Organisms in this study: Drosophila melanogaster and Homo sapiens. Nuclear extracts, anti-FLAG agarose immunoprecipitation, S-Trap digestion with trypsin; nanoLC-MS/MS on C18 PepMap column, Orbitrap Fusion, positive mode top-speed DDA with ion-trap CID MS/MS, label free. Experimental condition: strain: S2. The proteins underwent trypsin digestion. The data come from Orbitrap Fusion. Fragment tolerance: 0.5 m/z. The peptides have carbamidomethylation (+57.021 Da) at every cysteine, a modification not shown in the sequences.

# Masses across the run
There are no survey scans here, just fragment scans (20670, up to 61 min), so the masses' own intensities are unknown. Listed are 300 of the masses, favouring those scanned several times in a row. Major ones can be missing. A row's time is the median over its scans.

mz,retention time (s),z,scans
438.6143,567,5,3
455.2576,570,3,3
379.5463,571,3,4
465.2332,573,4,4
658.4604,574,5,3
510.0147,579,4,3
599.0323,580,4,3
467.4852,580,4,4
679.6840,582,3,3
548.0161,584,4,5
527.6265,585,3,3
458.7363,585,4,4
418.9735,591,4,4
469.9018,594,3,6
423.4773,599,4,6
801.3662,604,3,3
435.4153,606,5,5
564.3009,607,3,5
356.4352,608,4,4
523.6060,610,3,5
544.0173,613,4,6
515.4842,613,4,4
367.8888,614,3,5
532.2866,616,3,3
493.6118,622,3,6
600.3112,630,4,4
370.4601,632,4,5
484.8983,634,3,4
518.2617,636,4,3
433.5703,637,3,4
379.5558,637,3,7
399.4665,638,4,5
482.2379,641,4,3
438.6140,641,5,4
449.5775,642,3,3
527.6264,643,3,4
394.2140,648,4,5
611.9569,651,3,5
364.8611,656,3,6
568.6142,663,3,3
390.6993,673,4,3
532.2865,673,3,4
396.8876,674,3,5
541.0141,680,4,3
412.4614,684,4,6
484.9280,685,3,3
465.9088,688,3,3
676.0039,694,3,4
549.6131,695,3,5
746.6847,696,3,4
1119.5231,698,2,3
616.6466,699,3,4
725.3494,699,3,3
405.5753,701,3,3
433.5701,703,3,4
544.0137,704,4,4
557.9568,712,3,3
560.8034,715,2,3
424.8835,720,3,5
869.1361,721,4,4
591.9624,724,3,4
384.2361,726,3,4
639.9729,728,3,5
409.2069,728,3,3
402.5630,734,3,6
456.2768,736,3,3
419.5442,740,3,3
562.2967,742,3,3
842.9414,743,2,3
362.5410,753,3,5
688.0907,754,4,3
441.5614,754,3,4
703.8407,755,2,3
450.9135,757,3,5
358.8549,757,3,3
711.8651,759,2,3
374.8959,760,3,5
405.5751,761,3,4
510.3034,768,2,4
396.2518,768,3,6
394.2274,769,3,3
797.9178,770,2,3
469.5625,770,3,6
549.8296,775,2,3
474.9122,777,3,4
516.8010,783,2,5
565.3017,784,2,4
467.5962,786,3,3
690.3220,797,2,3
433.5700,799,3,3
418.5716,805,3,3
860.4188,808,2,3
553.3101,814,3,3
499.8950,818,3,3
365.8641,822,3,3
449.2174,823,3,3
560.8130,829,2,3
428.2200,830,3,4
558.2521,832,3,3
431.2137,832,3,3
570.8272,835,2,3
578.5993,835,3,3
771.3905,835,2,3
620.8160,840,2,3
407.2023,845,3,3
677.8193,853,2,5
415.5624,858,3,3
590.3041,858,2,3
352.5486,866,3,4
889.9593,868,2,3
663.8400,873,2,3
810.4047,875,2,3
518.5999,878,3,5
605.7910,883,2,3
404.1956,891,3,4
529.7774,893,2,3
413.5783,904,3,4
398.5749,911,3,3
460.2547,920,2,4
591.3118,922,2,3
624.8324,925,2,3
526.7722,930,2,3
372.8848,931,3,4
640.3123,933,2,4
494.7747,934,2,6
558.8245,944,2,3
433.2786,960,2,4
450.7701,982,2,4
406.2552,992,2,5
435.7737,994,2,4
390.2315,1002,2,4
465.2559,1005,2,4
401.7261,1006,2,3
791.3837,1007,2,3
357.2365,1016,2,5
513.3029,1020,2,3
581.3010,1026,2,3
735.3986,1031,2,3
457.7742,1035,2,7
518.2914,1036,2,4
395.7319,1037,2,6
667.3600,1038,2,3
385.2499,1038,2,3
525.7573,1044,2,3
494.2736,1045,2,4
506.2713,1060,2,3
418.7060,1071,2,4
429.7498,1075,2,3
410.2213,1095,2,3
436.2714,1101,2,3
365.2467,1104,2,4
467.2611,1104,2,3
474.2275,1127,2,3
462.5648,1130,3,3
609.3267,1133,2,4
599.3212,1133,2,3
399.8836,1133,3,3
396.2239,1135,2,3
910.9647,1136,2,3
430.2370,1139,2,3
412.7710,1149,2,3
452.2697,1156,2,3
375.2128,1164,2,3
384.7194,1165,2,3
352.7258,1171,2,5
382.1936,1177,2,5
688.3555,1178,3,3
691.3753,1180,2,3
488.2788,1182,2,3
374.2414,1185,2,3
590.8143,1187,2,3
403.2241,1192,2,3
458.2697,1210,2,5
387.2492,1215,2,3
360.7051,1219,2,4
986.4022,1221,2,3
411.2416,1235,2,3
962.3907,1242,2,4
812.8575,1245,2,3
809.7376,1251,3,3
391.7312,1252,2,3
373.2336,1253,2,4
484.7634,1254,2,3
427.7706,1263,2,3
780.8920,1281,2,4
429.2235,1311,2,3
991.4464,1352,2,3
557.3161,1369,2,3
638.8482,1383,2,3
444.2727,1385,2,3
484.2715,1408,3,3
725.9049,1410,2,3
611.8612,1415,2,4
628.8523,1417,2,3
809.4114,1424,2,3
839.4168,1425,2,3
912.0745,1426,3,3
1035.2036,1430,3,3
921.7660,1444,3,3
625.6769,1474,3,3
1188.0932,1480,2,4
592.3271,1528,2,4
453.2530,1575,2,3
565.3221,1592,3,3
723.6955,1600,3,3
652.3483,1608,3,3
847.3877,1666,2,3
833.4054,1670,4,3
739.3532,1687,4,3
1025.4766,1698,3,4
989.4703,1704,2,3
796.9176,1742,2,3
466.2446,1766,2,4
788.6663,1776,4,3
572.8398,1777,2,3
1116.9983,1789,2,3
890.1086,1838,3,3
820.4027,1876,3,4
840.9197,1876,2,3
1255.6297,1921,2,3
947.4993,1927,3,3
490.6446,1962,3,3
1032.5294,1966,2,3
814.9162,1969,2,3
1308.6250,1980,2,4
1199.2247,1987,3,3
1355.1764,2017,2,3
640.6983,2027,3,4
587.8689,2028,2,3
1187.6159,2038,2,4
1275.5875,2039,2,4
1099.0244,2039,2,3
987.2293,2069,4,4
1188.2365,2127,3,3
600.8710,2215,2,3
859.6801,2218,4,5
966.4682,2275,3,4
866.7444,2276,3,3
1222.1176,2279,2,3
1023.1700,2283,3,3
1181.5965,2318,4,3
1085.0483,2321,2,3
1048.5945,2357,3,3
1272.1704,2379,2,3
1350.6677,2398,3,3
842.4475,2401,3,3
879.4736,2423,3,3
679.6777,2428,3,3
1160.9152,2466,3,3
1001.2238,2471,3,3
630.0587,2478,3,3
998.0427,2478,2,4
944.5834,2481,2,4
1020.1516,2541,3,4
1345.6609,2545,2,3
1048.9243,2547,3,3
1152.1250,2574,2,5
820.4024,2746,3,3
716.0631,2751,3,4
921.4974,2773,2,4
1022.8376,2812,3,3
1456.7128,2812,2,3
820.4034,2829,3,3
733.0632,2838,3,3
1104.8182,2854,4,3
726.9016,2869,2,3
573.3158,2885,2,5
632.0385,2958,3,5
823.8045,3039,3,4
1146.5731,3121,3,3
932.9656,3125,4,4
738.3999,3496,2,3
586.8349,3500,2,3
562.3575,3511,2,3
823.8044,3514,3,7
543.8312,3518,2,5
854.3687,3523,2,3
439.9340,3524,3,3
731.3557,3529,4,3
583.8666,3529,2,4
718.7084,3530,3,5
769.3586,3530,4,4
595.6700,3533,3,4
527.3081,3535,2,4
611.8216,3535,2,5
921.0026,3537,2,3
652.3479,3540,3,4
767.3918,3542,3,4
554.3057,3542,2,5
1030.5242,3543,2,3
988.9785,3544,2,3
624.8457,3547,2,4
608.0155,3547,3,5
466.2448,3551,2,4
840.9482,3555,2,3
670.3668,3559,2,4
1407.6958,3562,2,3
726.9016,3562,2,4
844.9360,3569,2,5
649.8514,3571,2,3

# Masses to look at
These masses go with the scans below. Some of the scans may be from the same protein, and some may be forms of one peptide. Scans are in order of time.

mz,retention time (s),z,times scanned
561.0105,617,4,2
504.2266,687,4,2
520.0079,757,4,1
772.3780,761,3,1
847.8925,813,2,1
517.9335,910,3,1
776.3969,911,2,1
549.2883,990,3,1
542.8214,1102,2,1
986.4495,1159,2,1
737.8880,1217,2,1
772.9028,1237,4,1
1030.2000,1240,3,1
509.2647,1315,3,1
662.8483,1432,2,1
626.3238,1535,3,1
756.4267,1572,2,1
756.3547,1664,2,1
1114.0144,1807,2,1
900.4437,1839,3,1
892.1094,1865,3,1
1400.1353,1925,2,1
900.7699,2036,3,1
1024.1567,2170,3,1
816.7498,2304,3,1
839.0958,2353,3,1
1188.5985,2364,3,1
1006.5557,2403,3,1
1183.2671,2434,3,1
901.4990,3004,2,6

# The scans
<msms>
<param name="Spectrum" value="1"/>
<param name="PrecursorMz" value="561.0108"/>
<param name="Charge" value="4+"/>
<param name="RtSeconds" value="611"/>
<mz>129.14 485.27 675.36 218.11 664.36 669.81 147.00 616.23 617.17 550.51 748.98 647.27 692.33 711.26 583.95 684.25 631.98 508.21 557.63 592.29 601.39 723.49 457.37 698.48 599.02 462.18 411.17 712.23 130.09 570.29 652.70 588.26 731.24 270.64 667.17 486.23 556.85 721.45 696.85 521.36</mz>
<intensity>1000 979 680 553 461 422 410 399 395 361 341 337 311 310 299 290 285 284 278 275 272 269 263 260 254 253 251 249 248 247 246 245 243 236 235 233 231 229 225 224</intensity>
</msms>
Top candidate: AREQMQNSLNHNSNHFDAK
Match probability: 0.99
Matched peaks: [(129.14, "y1-H2O"), (147.00, "y1"), (218.11, "y2"), (462.18, "y4-H2O or y12(3+)"), (485.27, "b4"), (486.23, "b4 M+1"), (556.85, "parent-H2O(4+)"), (588.26, "a5 or b15(3+)"), (592.29, "y10(2+)"), (616.23, "b5"), (675.36, "b17(3+)"), (692.33, "y12(2+)"), (731.24, "y6")]

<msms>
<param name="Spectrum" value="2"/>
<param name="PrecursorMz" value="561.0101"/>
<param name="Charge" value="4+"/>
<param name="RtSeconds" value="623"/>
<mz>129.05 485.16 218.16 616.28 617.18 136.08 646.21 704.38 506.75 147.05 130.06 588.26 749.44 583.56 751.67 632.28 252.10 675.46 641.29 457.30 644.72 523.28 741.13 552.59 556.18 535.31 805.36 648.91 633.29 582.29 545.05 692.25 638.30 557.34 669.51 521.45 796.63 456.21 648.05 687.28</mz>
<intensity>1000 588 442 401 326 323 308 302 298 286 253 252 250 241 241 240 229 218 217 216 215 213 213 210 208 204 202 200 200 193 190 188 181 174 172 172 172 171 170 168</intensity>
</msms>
Same precursor as scan 1 and at about the same time. Recurring here: that scan's b4, b5, y1, y2 and y12(2+).
Top candidate: AREQMQNSLNHNSNHFDAK
Match probability: 0.99
Matched peaks: [(129.05, "y1-H2O"), (147.05, "y1"), (218.16, "y2"), (485.16, "b4"), (535.31, "y9(2+)"), (588.26, "a5 or b15(3+)"), (616.28, "b5"), (646.21, "b11-H2O(2+)"), (648.91, "y11(2+)"), (692.25, "y12(2+)"), (749.44, "y13(2+)")]

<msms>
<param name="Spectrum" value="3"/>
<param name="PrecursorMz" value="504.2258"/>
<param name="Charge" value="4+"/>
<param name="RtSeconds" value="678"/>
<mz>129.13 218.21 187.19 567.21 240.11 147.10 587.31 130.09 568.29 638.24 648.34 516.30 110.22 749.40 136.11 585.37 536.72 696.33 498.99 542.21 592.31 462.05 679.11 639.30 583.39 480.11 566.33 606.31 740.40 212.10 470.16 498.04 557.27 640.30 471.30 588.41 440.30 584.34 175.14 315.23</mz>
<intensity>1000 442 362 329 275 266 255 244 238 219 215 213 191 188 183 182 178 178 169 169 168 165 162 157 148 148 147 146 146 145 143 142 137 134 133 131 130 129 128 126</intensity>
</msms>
Compared with scan 2, the neutral mass is about 227.14 Da lighter. The peaks in common include scan 2's y1, y2 and y13(2+).
Top candidate: EQMQNSLNHNSNHFDAK
Match probability: 0.99
Matched peaks: [(129.13, "y1-H2O"), (147.10, "y1"), (218.21, "y2"), (240.11, "b2-H2O"), (315.23, "y3-H2O"), (480.11, "y4"), (592.31, "y10(2+)"), (749.40, "y13(2+)")]

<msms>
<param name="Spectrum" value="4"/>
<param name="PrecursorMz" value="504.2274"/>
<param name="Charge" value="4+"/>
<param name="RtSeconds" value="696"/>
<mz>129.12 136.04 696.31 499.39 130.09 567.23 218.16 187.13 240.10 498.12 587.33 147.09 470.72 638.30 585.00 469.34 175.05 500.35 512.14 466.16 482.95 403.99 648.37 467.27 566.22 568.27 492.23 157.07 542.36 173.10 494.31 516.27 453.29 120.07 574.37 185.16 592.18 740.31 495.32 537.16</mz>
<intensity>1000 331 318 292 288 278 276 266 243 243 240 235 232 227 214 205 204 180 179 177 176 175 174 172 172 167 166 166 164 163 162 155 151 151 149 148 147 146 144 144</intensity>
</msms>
Same precursor as scan 3 and at about the same time. Recurring here: scan 3's y1, y2 and y10(2+).
Top candidate: EQMQNSLNHNSNHFDAK
Match probability: 0.90
Matched peaks: [(120.07, "imm F"), (129.12, "y1-H2O"), (147.09, "y1"), (218.16, "y2"), (240.10, "b2-H2O"), (592.18, "y10(2+)")]

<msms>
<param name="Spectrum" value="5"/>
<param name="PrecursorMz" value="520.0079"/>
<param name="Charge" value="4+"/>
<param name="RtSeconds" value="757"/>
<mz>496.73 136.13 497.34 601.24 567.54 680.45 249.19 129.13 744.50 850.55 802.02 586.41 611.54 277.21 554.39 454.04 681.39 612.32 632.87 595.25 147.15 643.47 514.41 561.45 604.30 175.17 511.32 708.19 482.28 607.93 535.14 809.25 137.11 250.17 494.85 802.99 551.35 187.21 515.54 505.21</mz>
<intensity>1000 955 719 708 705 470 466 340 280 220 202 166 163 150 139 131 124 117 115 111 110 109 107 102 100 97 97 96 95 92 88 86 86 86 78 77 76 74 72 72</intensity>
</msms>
Top candidate: YLTPDKHDDIRQEQYR
Match probability: 0.99
Matched peaks: [(136.13, "imm Y"), (175.17, "y1"), (249.19, "a2"), (277.21, "b2"), (454.04, "y10(3+)"), (496.73, "y11(3+) or y7(2+)"), (554.39, "y8(2+)"), (567.54, "y13(3+)"), (595.25, "y4"), (601.24, "y14(3+)"), (680.45, "y10(2+)"), (744.50, "y11(2+)"), (802.02, "y12(2+)"), (850.55, "y13(2+)")]

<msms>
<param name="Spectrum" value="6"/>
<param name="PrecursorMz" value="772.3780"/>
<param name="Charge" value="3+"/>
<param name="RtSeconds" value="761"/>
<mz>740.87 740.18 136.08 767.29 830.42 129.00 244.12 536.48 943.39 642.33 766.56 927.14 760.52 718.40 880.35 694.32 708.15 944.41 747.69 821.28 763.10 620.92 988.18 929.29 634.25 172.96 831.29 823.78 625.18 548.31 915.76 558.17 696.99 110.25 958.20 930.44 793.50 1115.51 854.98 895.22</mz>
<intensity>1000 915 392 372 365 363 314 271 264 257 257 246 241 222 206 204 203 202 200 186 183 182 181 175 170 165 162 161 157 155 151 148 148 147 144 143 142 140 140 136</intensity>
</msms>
Top candidate: ATYKEDIHGGQGETGNVVTNPK
Match probability: 0.90
Matched peaks: [(129.00, "y1-H2O"), (136.08, "imm Y"), (172.96, "b2"), (244.12, "y2"), (558.17, "y5"), (694.32, "b13(2+)"), (708.15, "b6"), (747.69, "y15(2+)"), (766.56, "parent-H2O(3+)"), (821.28, "b7"), (929.29, "y9"), (958.20, "b8"), (1115.51, "y11")]

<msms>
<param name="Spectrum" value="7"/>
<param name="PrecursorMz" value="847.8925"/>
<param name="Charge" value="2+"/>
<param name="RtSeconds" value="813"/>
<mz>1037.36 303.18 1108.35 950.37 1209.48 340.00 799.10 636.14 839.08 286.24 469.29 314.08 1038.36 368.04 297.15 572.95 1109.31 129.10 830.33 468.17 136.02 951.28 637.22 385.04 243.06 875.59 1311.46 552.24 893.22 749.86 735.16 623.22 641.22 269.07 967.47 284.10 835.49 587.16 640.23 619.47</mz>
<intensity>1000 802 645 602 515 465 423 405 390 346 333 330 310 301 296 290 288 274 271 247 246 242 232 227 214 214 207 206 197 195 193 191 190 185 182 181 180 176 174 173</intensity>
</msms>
Top candidate: AGNAATTASGSAVSMDQR
Match probability: 0.99
Matched peaks: [(129.10, "b2"), (243.06, "b3"), (297.15, "b4-NH3"), (303.18, "y2"), (314.08, "b4"), (368.04, "b5-NH3"), (385.04, "b5"), (468.17, "b6-H2O"), (587.16, "b7"), (636.14, "y5"), (640.23, "b8-H2O"), (641.22, "b8-NH3"), (735.16, "y6"), (839.08, "parent-H2O(2+)"), (893.22, "y8"), (950.37, "y9"), (951.28, "y9 M+1"), (1037.36, "y10"), (1038.36, "y10 M+1"), (1108.35, "y11"), (1109.31, "y11 M+1"), (1209.48, "y12")]

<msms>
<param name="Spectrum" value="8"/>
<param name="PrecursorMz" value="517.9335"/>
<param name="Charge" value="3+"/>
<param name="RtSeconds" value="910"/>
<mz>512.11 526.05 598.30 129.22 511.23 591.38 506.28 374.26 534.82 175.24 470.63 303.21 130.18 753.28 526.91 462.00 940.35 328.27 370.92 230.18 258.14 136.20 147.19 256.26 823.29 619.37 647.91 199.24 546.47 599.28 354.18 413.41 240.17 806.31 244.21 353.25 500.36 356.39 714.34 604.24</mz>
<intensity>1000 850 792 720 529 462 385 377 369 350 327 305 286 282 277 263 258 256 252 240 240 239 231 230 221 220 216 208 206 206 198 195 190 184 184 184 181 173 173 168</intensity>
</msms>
Top candidate: QELLQDNLSHAQR
Match probability: 0.99
Matched peaks: [(175.24, "y1"), (230.18, "a2"), (240.17, "b2-H2O"), (256.26, "y4(2+)"), (258.14, "b2"), (303.21, "y2"), (353.25, "b3-H2O"), (354.18, "b3-NH3"), (356.39, "y6(2+)"), (374.26, "y3"), (413.41, "y7(2+)"), (470.63, "y8(2+)"), (511.23, "y4"), (512.11, "parent-H2O(3+)"), (534.82, "y9(2+)"), (591.38, "y10(2+)"), (598.30, "y5"), (599.28, "y5 M+1"), (647.91, "y11(2+)"), (940.35, "y8")]

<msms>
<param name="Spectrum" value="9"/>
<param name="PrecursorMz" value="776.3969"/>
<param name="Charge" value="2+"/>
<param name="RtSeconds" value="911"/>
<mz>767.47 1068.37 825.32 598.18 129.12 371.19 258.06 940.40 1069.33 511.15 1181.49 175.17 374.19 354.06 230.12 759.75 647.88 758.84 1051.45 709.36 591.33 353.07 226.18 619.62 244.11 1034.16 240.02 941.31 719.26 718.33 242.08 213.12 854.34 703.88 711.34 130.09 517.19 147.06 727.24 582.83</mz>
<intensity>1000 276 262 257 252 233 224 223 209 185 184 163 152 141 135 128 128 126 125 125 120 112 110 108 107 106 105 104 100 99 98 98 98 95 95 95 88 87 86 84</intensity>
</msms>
The same neutral mass as scan 8, at another charge and at about the same time. Shared peaks include scan 8's b2, y1, y3, y4, y5, y8, y10(2+) and y11(2+).
Top candidate: QELLQDNLSHAQR
Match probability: 0.99
Matched peaks: [(175.17, "y1"), (230.12, "a2"), (240.02, "b2-H2O"), (258.06, "b2"), (353.07, "b3-H2O"), (354.06, "b3-NH3"), (371.19, "b3"), (374.19, "y3"), (511.15, "y4"), (591.33, "y10(2+)"), (598.18, "y5"), (647.88, "y11(2+)"), (709.36, "b6-H2O"), (711.34, "y6"), (727.24, "b6"), (767.47, "parent-H2O(2+)"), (825.32, "y7"), (940.40, "y8"), (941.31, "y8 M+1"), (1051.45, "y9-NH3"), (1068.37, "y9"), (1069.33, "y9 M+1"), (1181.49, "y10")]

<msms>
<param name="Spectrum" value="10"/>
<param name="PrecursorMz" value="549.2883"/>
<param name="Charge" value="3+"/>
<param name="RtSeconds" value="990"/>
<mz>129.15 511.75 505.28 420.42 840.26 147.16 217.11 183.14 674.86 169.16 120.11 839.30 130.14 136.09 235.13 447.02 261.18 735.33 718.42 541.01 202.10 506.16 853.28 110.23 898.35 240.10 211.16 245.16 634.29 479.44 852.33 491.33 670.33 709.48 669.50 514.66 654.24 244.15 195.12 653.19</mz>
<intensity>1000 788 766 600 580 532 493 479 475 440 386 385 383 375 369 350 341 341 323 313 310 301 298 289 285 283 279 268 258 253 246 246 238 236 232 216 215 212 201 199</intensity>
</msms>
Top candidate: LPPHGYPLEHPFNK
Match probability: 0.90
Matched peaks: [(110.23, "imm H"), (120.11, "imm F"), (129.15, "y1-H2O"), (136.09, "imm Y"), (147.16, "y1"), (183.14, "a2"), (211.16, "b2"), (244.15, "y2-NH3"), (261.18, "y2"), (447.02, "y11(3+)"), (479.44, "y12(3+)"), (491.33, "y8(2+)"), (505.28, "y4"), (506.16, "y4 M+1"), (511.75, "y13(3+)"), (670.33, "y11(2+)"), (709.48, "y12-H2O(2+)"), (718.42, "y12(2+)")]

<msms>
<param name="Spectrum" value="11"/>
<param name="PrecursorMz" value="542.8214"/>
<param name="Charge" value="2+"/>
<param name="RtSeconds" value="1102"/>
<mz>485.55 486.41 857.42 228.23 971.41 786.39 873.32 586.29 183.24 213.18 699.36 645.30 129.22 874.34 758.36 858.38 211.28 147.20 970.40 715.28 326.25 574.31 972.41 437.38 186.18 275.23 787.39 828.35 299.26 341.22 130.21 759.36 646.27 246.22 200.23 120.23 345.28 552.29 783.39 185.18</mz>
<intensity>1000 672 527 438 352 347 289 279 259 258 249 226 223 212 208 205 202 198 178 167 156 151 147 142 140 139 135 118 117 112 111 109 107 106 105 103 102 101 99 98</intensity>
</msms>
Top candidate: INASLTPIGAK
Match probability: 0.99
Matched peaks: [(228.23, "b2"), (275.23, "y3"), (586.29, "y6"), (699.36, "y7"), (786.39, "y8"), (787.39, "y8 M+1"), (857.42, "y9"), (858.38, "y9 M+1"), (971.41, "y10"), (972.41, "y10 M+1")]

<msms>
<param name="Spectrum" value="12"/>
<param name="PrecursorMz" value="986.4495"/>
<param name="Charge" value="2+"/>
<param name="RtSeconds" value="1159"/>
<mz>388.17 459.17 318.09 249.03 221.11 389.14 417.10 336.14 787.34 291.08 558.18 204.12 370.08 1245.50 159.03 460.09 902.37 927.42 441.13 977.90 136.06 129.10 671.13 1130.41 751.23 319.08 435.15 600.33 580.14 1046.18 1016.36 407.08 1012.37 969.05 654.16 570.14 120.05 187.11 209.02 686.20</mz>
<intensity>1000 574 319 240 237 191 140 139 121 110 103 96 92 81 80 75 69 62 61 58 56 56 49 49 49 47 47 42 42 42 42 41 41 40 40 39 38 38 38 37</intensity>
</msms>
Top candidate: TFSVYEDNNDTQVAPSGK
Match probability: 0.99
Matched peaks: [(120.05, "imm F"), (129.10, "y1-H2O"), (136.06, "imm Y"), (187.11, "y2-NH3"), (204.12, "y2"), (221.11, "a2"), (249.03, "b2"), (291.08, "y3"), (318.09, "b3-H2O"), (336.14, "b3"), (370.08, "y4-H2O"), (388.17, "y4"), (389.14, "y4 M+1"), (407.08, "a4"), (417.10, "b4-H2O"), (435.15, "b4"), (441.13, "y5-H2O"), (459.17, "y5"), (460.09, "y5 M+1"), (558.18, "y6"), (570.14, "a5"), (580.14, "b5-H2O"), (686.20, "y7"), (787.34, "y8"), (902.37, "y9"), (1016.36, "y10"), (1130.41, "y11"), (1245.50, "y12")]

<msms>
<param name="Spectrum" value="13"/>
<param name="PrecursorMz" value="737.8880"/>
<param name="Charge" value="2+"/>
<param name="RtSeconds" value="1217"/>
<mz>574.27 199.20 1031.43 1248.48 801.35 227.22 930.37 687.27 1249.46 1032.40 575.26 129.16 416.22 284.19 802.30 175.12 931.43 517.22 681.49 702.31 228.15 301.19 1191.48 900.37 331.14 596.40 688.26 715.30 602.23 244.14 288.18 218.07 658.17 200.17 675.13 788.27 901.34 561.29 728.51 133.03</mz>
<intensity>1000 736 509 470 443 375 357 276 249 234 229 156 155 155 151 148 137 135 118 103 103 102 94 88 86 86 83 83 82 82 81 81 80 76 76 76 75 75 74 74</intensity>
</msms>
Top candidate: ILGCTENIGTQIR
Match probability: 0.99
Matched peaks: [(175.12, "y1"), (199.20, "a2"), (227.22, "b2"), (284.19, "b3"), (288.18, "y2"), (416.22, "y3"), (517.22, "y4"), (574.27, "y5"), (575.26, "y5 M+1"), (596.40, "y10(2+)"), (681.49, "y12(2+)"), (687.27, "y6"), (688.26, "y6 M+1"), (788.27, "b7"), (801.35, "y7"), (802.30, "y7 M+1"), (901.34, "b8"), (930.37, "y8"), (931.43, "y8 M+1"), (1031.43, "y9"), (1032.40, "y9 M+1"), (1191.48, "y10"), (1248.48, "y11"), (1249.46, "y11 M+1")]

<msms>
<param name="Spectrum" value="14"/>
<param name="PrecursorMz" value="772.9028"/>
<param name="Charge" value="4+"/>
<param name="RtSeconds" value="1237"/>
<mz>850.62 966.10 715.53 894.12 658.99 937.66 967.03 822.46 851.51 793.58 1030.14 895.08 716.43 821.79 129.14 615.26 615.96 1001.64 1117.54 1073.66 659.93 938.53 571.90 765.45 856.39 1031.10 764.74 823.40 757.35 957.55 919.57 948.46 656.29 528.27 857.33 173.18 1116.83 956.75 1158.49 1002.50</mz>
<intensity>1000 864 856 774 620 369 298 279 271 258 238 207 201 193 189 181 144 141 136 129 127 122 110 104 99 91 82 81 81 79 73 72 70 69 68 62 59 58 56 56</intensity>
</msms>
Top candidate: LKLDGETVSSGAGSSGGGVLSSSGSAPTTLRPR
Match probability: 0.98
Matched peaks: [(528.27, "y10(2+)"), (571.90, "y11(2+)"), (615.26, "y12(2+)"), (656.29, "b6"), (658.99, "y13(2+)"), (715.53, "y14(2+) or b16-NH3(2+)"), (757.35, "b7"), (793.58, "y16(2+)"), (850.62, "y18(2+)"), (856.39, "b8"), (857.33, "b8 M+1"), (894.12, "y19(2+)"), (937.66, "y20(2+)"), (966.10, "y21(2+)"), (1001.64, "y22(2+)"), (1030.14, "y23(2+)"), (1073.66, "y24(2+)"), (1117.54, "y25(2+)"), (1158.49, "b12")]

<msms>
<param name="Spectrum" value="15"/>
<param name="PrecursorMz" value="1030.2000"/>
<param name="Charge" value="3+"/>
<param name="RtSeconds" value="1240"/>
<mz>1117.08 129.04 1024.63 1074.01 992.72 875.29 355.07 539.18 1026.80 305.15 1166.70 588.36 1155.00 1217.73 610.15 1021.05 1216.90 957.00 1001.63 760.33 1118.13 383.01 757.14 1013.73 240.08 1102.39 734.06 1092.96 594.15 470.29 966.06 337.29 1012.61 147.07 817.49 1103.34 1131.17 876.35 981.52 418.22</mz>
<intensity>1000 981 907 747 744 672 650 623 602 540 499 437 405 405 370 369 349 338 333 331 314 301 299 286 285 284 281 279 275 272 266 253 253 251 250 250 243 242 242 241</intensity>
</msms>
Same neutral mass as scan 14, at another charge and at about the same time. The peaks in common include scan 14's y21(2+), y22(2+), y24(2+) and y25(2+).
Top candidate: LKLDGETVSSGAGSSGGGVLSSSGSAPTTLRPR
Match probability: 0.90
Matched peaks: [(337.29, "b3-H2O"), (355.07, "b3"), (470.29, "b4"), (966.06, "y21(2+)"), (981.52, "y9-NH3"), (992.72, "y32(3+) or y22-H2O(2+)"), (1001.63, "y22(2+)"), (1012.61, "b10-H2O"), (1074.01, "y24(2+)"), (1117.08, "y25(2+)"), (1166.70, "y26(2+)"), (1216.90, "y27(2+)")]

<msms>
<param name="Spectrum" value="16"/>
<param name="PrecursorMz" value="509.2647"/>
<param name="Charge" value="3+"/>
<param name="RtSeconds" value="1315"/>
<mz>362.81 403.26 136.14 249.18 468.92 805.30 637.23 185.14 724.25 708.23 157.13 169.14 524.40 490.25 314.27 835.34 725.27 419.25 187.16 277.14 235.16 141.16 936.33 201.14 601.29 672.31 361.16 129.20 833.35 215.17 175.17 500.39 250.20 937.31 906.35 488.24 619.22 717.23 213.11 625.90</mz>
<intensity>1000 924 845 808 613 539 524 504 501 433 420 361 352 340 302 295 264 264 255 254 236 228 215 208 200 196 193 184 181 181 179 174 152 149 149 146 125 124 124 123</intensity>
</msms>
Top candidate: YILAEPDPHAPFR
Match probability: 0.99
Matched peaks: [(136.14, "imm Y"), (157.13, "y1-H2O"), (175.17, "y1"), (249.18, "a2"), (277.14, "b2"), (314.27, "y5(2+)"), (362.81, "y6(2+)"), (419.25, "y3"), (468.92, "y8(2+)"), (490.25, "y4"), (724.25, "y6"), (725.27, "y6 M+1"), (936.33, "y8"), (937.31, "y8 M+1")]

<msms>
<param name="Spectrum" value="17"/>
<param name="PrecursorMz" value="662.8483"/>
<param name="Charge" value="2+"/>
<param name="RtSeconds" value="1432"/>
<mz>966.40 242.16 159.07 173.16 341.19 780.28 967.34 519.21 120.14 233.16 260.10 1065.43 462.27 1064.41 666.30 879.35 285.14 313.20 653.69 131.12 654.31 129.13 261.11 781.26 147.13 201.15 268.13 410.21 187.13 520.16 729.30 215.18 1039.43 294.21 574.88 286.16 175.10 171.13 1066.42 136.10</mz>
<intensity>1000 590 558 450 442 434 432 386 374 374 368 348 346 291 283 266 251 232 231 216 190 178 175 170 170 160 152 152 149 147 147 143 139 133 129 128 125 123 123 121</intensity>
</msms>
Top candidate: SATVSVNFGPAFK
Match probability: 0.99
Matched peaks: [(120.14, "imm F"), (129.13, "y1-H2O"), (131.12, "a2"), (147.13, "y1"), (159.07, "b2"), (242.16, "b3-H2O"), (260.10, "b3"), (294.21, "y2"), (341.19, "b4-H2O"), (462.27, "y4"), (519.21, "y5"), (520.16, "y5 M+1"), (574.88, "y11-H2O(2+)"), (653.69, "parent-H2O(2+)"), (666.30, "y6"), (780.28, "y7"), (781.26, "y7 M+1"), (879.35, "y8"), (966.40, "y9"), (967.34, "y9 M+1"), (1065.43, "y10"), (1066.42, "y10 M+1")]

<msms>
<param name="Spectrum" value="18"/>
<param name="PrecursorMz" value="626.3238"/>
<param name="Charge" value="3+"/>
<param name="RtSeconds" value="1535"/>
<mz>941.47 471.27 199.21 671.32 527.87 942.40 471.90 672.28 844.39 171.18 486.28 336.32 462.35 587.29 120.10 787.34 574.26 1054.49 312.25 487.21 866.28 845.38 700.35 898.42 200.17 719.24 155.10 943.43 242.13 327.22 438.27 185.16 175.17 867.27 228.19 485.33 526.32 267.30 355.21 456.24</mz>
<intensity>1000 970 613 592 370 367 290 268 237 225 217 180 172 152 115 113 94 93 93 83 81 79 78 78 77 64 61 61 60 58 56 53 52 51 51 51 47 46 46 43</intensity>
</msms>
Top candidate: SCKDEVFLNLPSLQAR
Match probability: 0.90
Matched peaks: [(120.10, "imm F"), (175.17, "y1"), (336.32, "y6(2+)"), (487.21, "y4"), (574.26, "y5"), (671.32, "y6"), (672.28, "y6 M+1"), (719.24, "b6"), (866.28, "b7"), (867.27, "b7 M+1"), (898.42, "y8")]

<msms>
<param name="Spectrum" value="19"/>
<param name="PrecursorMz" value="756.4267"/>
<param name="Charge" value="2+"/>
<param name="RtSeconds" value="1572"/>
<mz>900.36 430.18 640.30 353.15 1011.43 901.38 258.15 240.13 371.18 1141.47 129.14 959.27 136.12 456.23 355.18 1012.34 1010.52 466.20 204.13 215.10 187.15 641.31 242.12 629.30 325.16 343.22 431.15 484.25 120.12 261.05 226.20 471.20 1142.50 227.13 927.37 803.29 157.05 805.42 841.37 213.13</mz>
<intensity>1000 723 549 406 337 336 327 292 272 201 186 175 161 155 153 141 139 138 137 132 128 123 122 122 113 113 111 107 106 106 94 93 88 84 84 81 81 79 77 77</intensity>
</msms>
Top candidate: GVTILQPYPLPEGK
Match probability: 0.99
Matched peaks: [(129.14, "a2 or y1-H2O"), (136.12, "imm Y"), (157.05, "b2"), (187.15, "y2-NH3"), (204.13, "y2"), (240.13, "b3-H2O"), (258.15, "b3"), (343.22, "a4"), (353.15, "b4-H2O"), (371.18, "b4"), (430.18, "y4"), (431.15, "y4 M+1"), (456.23, "a5"), (466.20, "b5-H2O"), (484.25, "b5"), (640.30, "y6"), (641.31, "y6 M+1"), (803.29, "y7"), (900.36, "y8"), (901.38, "y8 M+1"), (1010.52, "y9-H2O"), (1011.43, "y9-NH3"), (1012.34, "y9-NH3 M+1"), (1141.47, "y10"), (1142.50, "y10 M+1")]

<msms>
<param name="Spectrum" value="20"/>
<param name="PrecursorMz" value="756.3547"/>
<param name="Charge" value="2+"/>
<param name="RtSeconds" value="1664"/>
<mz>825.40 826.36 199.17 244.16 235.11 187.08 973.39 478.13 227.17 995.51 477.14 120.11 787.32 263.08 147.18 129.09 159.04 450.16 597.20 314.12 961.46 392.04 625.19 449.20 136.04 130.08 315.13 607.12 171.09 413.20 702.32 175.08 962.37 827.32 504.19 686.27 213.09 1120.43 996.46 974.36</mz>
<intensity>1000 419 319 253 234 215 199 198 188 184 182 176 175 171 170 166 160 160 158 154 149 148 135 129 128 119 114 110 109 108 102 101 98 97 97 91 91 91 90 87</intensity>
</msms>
Top candidate: MMEFWTNSLQPK
Match probability: 0.99
Matched peaks: [(120.11, "imm F"), (129.09, "y1-H2O"), (147.18, "y1"), (159.04, "imm W"), (227.17, "y2-NH3"), (235.11, "a2"), (244.16, "y2"), (263.08, "b2"), (392.04, "b3"), (686.27, "y6"), (787.32, "y7"), (973.39, "y8"), (974.36, "y8 M+1"), (1120.43, "y9")]

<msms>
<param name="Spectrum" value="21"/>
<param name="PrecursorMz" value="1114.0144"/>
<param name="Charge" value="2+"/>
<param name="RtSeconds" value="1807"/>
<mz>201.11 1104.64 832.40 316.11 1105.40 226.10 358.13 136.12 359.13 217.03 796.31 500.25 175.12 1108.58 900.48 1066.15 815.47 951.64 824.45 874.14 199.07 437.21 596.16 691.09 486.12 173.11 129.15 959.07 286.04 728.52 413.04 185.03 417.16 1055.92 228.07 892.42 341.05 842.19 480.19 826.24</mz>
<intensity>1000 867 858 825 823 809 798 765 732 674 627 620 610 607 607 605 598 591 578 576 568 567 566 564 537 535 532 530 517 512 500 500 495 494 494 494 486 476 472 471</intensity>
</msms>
Top candidate: SLDTQPAEMSLEEYFQPNK
Match probability: 0.90
Matched peaks: [(136.12, "imm Y"), (173.11, "a2"), (201.11, "b2"), (316.11, "b3"), (358.13, "y3"), (417.16, "b4"), (486.12, "y4"), (796.31, "y6"), (842.19, "b8 or y14(2+)"), (1104.64, "parent-H2O(2+)")]

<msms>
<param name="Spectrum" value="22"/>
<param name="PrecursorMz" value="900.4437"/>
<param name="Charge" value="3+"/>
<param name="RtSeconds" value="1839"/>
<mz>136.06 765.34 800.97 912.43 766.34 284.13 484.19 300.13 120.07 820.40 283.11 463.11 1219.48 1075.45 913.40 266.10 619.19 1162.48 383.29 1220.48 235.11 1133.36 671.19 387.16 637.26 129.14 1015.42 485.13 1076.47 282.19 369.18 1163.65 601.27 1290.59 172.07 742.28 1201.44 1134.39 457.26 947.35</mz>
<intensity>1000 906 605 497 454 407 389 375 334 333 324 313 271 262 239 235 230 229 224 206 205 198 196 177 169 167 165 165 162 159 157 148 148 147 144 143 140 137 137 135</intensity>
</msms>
Top candidate: NGQSQGVAFEDIYAGSYFPAISIHK
Match probability: 0.99
Matched peaks: [(120.07, "imm F"), (136.06, "imm Y"), (172.07, "b2"), (266.10, "y2-H2O"), (284.13, "y2"), (300.13, "b3"), (383.29, "y7(2+)"), (387.16, "b4"), (484.19, "y4"), (485.13, "y4 M+1"), (637.26, "y12-NH3(2+) or y12-H2O(2+)"), (671.19, "b7"), (742.28, "b8"), (765.34, "y7"), (766.34, "y7 M+1"), (800.97, "y22(3+)"), (912.43, "y8"), (913.40, "y8 M+1"), (1015.42, "y18(2+)"), (1075.45, "y9"), (1076.47, "y9 M+1"), (1133.36, "b11"), (1134.39, "b11 M+1"), (1162.48, "y10"), (1163.65, "y10 M+1"), (1201.44, "y11-H2O"), (1219.48, "y11"), (1220.48, "y11 M+1"), (1290.59, "y12")]

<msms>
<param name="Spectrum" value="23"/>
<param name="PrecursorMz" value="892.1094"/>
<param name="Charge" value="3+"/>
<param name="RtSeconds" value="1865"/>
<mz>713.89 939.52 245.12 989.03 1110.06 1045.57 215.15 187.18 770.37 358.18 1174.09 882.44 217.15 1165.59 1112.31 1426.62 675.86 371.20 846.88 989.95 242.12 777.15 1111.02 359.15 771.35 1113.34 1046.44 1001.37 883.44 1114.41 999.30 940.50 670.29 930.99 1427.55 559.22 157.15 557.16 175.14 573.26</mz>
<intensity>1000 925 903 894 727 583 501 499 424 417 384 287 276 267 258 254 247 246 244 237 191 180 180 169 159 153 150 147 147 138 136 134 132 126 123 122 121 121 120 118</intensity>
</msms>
Top candidate: TLIQELVNANVEPEEFCDRLER
Match probability: 0.99
Matched peaks: [(157.15, "y1-H2O"), (175.14, "y1"), (187.18, "a2"), (215.15, "b2"), (573.26, "y4"), (670.29, "y5-H2O or a6"), (675.86, "y10(2+)"), (846.88, "y13(2+)"), (882.44, "y14(2+)"), (939.52, "y15(2+)"), (989.03, "y16(2+)"), (1045.57, "y17(2+)"), (1110.06, "y18(2+)"), (1174.09, "y19(2+)")]

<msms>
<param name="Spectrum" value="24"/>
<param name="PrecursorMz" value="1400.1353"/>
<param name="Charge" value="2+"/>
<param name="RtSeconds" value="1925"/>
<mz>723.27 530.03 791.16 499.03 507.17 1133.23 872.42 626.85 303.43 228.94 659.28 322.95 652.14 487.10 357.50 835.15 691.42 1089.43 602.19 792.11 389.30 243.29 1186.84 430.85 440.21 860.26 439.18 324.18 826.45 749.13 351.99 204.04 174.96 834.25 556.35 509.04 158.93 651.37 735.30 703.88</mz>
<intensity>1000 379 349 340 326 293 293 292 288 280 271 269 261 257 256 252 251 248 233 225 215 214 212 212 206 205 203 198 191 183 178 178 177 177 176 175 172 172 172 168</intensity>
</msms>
Top candidate: ELVDYDLDSTPMSVTDVQSPMSVDR
Match probability: 0.90
Matched peaks: [(174.96, "y1"), (243.29, "b2"), (389.30, "y3"), (439.18, "b4-H2O"), (602.19, "b5-H2O"), (735.30, "b6"), (791.16, "y7"), (792.11, "y7 M+1"), (1133.23, "y10 or b10-H2O")]

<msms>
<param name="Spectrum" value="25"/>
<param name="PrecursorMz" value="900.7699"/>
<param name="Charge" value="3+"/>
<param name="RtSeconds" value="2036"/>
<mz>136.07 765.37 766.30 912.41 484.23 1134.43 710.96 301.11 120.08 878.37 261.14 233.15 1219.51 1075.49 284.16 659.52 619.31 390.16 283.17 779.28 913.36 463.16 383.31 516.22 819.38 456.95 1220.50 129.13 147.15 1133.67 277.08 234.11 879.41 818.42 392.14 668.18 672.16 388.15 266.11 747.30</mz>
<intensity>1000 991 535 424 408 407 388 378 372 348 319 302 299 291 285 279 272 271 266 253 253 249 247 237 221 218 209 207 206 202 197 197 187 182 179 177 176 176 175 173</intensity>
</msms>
Relative to scan 22, the neutral mass is about 0.98 Da heavier. Shared peaks include that scan's y2, y4, y7, y7(2+), y8, y9 and y11.
Top candidate: N[+0.9840]GQSQGVAFEDIYAGSYFPAISIHK
Match probability: 0.95
Matched peaks: [(120.08, "imm F"), (129.13, "y1-H2O"), (136.07, "imm Y"), (147.15, "y1"), (266.11, "y2-H2O"), (284.16, "y2"), (301.11, "b3"), (383.31, "y7(2+)"), (388.15, "b4"), (456.95, "y8(2+)"), (484.23, "y4"), (516.22, "b5"), (672.16, "b7"), (747.30, "y7-H2O"), (765.37, "y7"), (766.30, "y7 M+1"), (912.41, "y8"), (913.36, "y8 M+1"), (1075.49, "y9"), (1134.43, "b11"), (1219.51, "y11"), (1220.50, "y11 M+1")]

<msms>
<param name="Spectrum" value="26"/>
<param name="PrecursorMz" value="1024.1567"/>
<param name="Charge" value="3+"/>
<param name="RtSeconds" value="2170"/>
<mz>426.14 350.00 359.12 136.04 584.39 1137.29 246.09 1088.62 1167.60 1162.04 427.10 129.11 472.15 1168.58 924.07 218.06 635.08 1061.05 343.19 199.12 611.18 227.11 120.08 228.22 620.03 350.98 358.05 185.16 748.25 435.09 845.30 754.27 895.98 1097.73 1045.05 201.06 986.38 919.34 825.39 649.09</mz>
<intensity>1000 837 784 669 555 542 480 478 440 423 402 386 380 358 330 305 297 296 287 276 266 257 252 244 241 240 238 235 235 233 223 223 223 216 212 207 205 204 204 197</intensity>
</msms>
Top candidate: YADLGDIFSELGDMSMSAPSSATLGKPPGR
Match probability: 0.90
Matched peaks: [(120.08, "imm F"), (136.04, "imm Y"), (350.00, "b3"), (350.98, "b3 M+1"), (426.14, "y4"), (427.10, "y4 M+1"), (435.09, "a4"), (584.39, "y12(2+)"), (611.18, "y6"), (620.03, "y13(2+)"), (635.08, "b6"), (748.25, "b7"), (825.39, "y8"), (924.07, "y19(2+)"), (1045.05, "y21(2+)"), (1088.62, "y22(2+)"), (1162.04, "y23(2+)"), (1167.60, "y12"), (1168.58, "y12 M+1")]

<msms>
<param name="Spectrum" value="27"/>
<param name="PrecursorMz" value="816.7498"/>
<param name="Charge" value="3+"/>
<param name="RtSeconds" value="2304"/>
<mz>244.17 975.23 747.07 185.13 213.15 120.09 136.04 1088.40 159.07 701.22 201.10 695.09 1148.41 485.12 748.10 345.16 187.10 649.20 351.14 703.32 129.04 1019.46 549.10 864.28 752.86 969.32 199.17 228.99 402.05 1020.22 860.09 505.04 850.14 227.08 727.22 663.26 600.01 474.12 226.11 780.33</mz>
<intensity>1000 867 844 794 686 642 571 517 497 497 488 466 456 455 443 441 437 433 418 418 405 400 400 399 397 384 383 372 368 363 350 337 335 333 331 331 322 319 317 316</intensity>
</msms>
Top candidate: IVEPMFEEIVLEDQNLFGTPK
Match probability: 0.90
Matched peaks: [(120.09, "imm F"), (129.04, "y1-H2O"), (185.13, "a2"), (213.15, "b2"), (226.11, "y2-H2O"), (244.17, "y2"), (345.16, "y3"), (402.05, "y4"), (549.10, "y5"), (975.23, "b8"), (1019.46, "y9"), (1088.40, "b9"), (1148.41, "y10")]

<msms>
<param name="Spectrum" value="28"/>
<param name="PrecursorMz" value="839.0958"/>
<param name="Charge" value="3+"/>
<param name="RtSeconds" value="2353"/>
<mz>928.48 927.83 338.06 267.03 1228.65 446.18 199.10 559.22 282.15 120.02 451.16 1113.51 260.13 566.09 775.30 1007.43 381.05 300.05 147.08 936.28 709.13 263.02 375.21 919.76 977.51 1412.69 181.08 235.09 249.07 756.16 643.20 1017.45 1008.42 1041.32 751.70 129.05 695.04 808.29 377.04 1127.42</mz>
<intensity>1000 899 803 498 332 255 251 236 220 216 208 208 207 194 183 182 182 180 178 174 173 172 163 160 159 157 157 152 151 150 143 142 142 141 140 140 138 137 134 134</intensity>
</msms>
Top candidate: FDPTTVPTITQLLHEINAFDDK
Match probability: 0.90
Matched peaks: [(120.02, "imm F"), (129.05, "y1-H2O"), (147.08, "y1"), (235.09, "a2"), (263.02, "b2"), (377.04, "y3"), (643.20, "b6-H2O"), (709.13, "y6"), (751.70, "y20(3+)"), (928.48, "y16(2+)"), (977.51, "y17(2+)"), (1127.42, "b20(2+) or y20(2+)")]

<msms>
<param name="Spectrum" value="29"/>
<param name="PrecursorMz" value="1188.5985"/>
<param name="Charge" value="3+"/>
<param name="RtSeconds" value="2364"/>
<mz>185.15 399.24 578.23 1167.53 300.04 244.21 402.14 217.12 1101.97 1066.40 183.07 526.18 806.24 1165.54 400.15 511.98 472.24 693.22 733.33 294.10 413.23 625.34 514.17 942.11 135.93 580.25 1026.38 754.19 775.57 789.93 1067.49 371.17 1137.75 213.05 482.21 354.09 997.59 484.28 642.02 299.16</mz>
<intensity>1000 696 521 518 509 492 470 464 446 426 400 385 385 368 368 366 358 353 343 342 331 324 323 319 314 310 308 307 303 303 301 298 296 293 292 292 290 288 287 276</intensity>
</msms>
Top candidate: VLGELLESMTSINHATTWSEAQVM[+15.9949]LLDNVAFK
Match probability: 0.85
Matched peaks: [(183.07, "y3(2+)"), (185.15, "a2"), (213.05, "b2"), (294.10, "y2"), (371.17, "a4"), (399.24, "b4"), (484.28, "a5"), (578.23, "y5"), (625.34, "b6"), (693.22, "y6"), (806.24, "y7"), (1066.40, "y9"), (1067.49, "y9 M+1"), (1137.75, "y20-NH3(2+)"), (1165.54, "y10")]

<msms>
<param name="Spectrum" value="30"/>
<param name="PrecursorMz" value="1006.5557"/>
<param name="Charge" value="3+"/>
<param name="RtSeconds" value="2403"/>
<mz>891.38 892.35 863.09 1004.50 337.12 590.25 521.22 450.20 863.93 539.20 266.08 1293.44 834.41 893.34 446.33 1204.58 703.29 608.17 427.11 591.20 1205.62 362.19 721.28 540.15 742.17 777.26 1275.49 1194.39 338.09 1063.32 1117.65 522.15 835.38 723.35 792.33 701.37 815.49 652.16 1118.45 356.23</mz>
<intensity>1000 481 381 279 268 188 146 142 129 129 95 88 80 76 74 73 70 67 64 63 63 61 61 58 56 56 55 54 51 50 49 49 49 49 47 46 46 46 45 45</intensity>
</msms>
Top candidate: AVAAMTSSSLAGM[+15.9949]VPPAALASILPAALPVAPR
Match probability: 0.45
Close rivals: AVAAM[+15.9949]TSSSLAGMVPPAALASILPAALPVAPR - 0.40
These differ only in where the modification sits.
Matched peaks under the best match: [(362.19, "y7(2+)"), (446.33, "y9(2+)"), (521.22, "y5-H2O"), (539.20, "y5"), (540.15, "y5 M+1"), (652.16, "y6"), (723.35, "y7"), (777.26, "y8-NH3"), (815.49, "b18(2+)"), (863.09, "y18(2+)"), (891.38, "y9"), (892.35, "y9 M+1"), (1004.50, "y10"), (1117.65, "y11"), (1194.39, "b13"), (1204.58, "y12"), (1205.62, "y12 M+1"), (1275.49, "b14-H2O"), (1293.44, "b14")]

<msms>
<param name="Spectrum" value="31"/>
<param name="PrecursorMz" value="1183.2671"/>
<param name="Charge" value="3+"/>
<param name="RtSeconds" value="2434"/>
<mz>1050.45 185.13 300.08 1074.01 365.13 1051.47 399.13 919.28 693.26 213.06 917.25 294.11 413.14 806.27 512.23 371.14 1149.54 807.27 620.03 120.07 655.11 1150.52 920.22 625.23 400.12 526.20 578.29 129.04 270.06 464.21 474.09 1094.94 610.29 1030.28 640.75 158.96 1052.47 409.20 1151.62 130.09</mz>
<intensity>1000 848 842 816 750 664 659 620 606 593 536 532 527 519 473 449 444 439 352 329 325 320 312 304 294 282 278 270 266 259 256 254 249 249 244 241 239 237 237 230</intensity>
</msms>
Relative to scan 29, this peptide measures about 15.99 Da lighter. Recurring here: scan 29's b2, b4, b6, y2, y5, y6 and y7. Moved by the same mass: that scan's y9 to 1050.45, y10 to 1149.54.
Top candidate: VLGELLESMTSINHATTWSEAQVMLLDNVAFK
Match probability: 0.90
Matched peaks: [(120.07, "imm F"), (129.04, "y1-H2O"), (158.96, "imm W"), (185.13, "a2"), (213.06, "b2"), (270.06, "b3"), (294.11, "y2"), (365.13, "y3"), (399.13, "b4"), (464.21, "y4"), (512.23, "b5"), (526.20, "y9(2+)"), (578.29, "y5"), (625.23, "b6"), (693.26, "y6"), (806.27, "y7"), (919.28, "y8"), (920.22, "y8 M+1"), (1050.45, "y9"), (1051.47, "y9 M+1"), (1149.54, "y10"), (1150.52, "y10 M+1")]

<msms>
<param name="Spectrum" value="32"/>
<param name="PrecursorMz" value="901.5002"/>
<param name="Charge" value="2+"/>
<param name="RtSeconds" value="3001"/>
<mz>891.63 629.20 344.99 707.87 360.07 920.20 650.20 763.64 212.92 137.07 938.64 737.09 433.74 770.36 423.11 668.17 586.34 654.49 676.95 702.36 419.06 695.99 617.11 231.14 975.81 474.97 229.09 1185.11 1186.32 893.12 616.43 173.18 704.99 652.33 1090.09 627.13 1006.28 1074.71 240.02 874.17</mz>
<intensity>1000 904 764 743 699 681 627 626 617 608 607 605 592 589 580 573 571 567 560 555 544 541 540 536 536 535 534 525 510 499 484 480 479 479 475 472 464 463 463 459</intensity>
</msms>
Top candidate: unidentified

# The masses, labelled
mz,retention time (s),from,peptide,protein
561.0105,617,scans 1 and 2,AREQMQNSLNHNSNHFDAK,Taf4
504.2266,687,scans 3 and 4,EQMQNSLNHNSNHFDAK,Taf4
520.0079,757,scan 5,YLTPDKHDDIRQEQYR,qkr58E-2
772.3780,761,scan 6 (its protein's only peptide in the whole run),ATYKEDIHGGQGETGNVVTNPK,tapas (rests on one peptide)
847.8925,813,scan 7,AGNAATTASGSAVSMDQR,Sgip1
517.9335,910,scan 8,QELLQDNLSHAQR,thoc5
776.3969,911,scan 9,QELLQDNLSHAQR,thoc5
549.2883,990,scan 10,LPPHGYPLEHPFNK,ash2 (or a close relative)
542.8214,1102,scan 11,INASLTPIGAK,Taf4
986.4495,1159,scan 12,TFSVYEDNNDTQVAPSGK,CycA
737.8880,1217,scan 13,ILGCTENIGTQIR,Taf4
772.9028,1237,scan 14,LKLDGETVSSGAGSSGGGVLSSSGSAPTTLRPR,Taf4
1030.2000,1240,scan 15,LKLDGETVSSGAGSSGGGVLSSSGSAPTTLRPR,Taf4
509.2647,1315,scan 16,YILAEPDPHAPFR,ash2
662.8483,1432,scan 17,SATVSVNFGPAFK,ash2
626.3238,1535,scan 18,SCKDEVFLNLPSLQAR,Taf4
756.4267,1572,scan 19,GVTILQPYPLPEGK,MED20
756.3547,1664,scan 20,MMEFWTNSLQPK,thoc5
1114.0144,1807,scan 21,SLDTQPAEMSLEEYFQPNK,"Uncharacterized protein, isoform A (Q9VXW9)"
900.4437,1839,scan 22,NGQSQGVAFEDIYAGSYFPAISIHK,ash2
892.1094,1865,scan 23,TLIQELVNANVEPEEFCDRLER,Taf4
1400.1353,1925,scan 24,ELVDYDLDSTPMSVTDVQSPMSVDR,CycA
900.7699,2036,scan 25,N[+0.9840]GQSQGVAFEDIYAGSYFPAISIHK,ash2
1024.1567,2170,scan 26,YADLGDIFSELGDMSMSAPSSATLGKPPGR,Sgip1
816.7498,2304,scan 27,IVEPMFEEIVLEDQNLFGTPK,Prim1
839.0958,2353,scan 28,FDPTTVPTITQLLHEINAFDDK,Prim1
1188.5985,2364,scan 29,VLGELLESMTSINHATTWSEAQVM[+15.9949]LLDNVAFK,Prp40
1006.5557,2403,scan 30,AVAAMTSSSLAGM[+15.9949]VPPAALASILPAALPVAPR (site uncertain),Prp40
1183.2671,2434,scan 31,VLGELLESMTSINHATTWSEAQVMLLDNVAFK,Prp40
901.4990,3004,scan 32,unassigned,-

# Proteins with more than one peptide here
- Scans 1, 2, 3, 4, 11, 13, 14, 15, 18 and 23: 7 peptides of Transcription initiation factor TFIID subunit 4 (Taf4, P47825). These scans cover residues 321-342, 574-592, 609-619, 693-721 and 858-890 of its 921 residues.
- Scans 7 and 26: 2 peptides of AT02057p (Sgip1, Q6AWD5). These scans cover residues 302-319 and 812-841 of its 1220 residues.
- Scans 8, 9 and 20: 2 peptides of THO complex subunit 5 (thoc5, Q9W1F4). These scans cover residues 156-168 and 537-548 of its 616 residues.
- Scans 10, 16, 17, 22 and 25: 4 peptides of Set1/Ash2 histone methyltransferase complex subunit ASH2 (ash2, Q94545). These scans cover residues 252-265, 270-282 and 473-510 of its 556 residues. 1 of the peptides could also come from a close relative.
- Scans 12 and 24: 2 peptides of G2/mitotic-specific cyclin-A (CycA, P14785). These scans cover residues 98-115 and 136-160 of its 491 residues.
- Scans 27 and 28: 2 peptides of DNA primase small subunit (Prim1, Q24317). These scans cover residues 239-259 and 370-391 of its 438 residues.
- Scans 29, 30 and 31: 2 peptides of LD24714p (Prp40, Q9VQK5). These scans cover residues 143-174 and 369-400 of its 806 residues.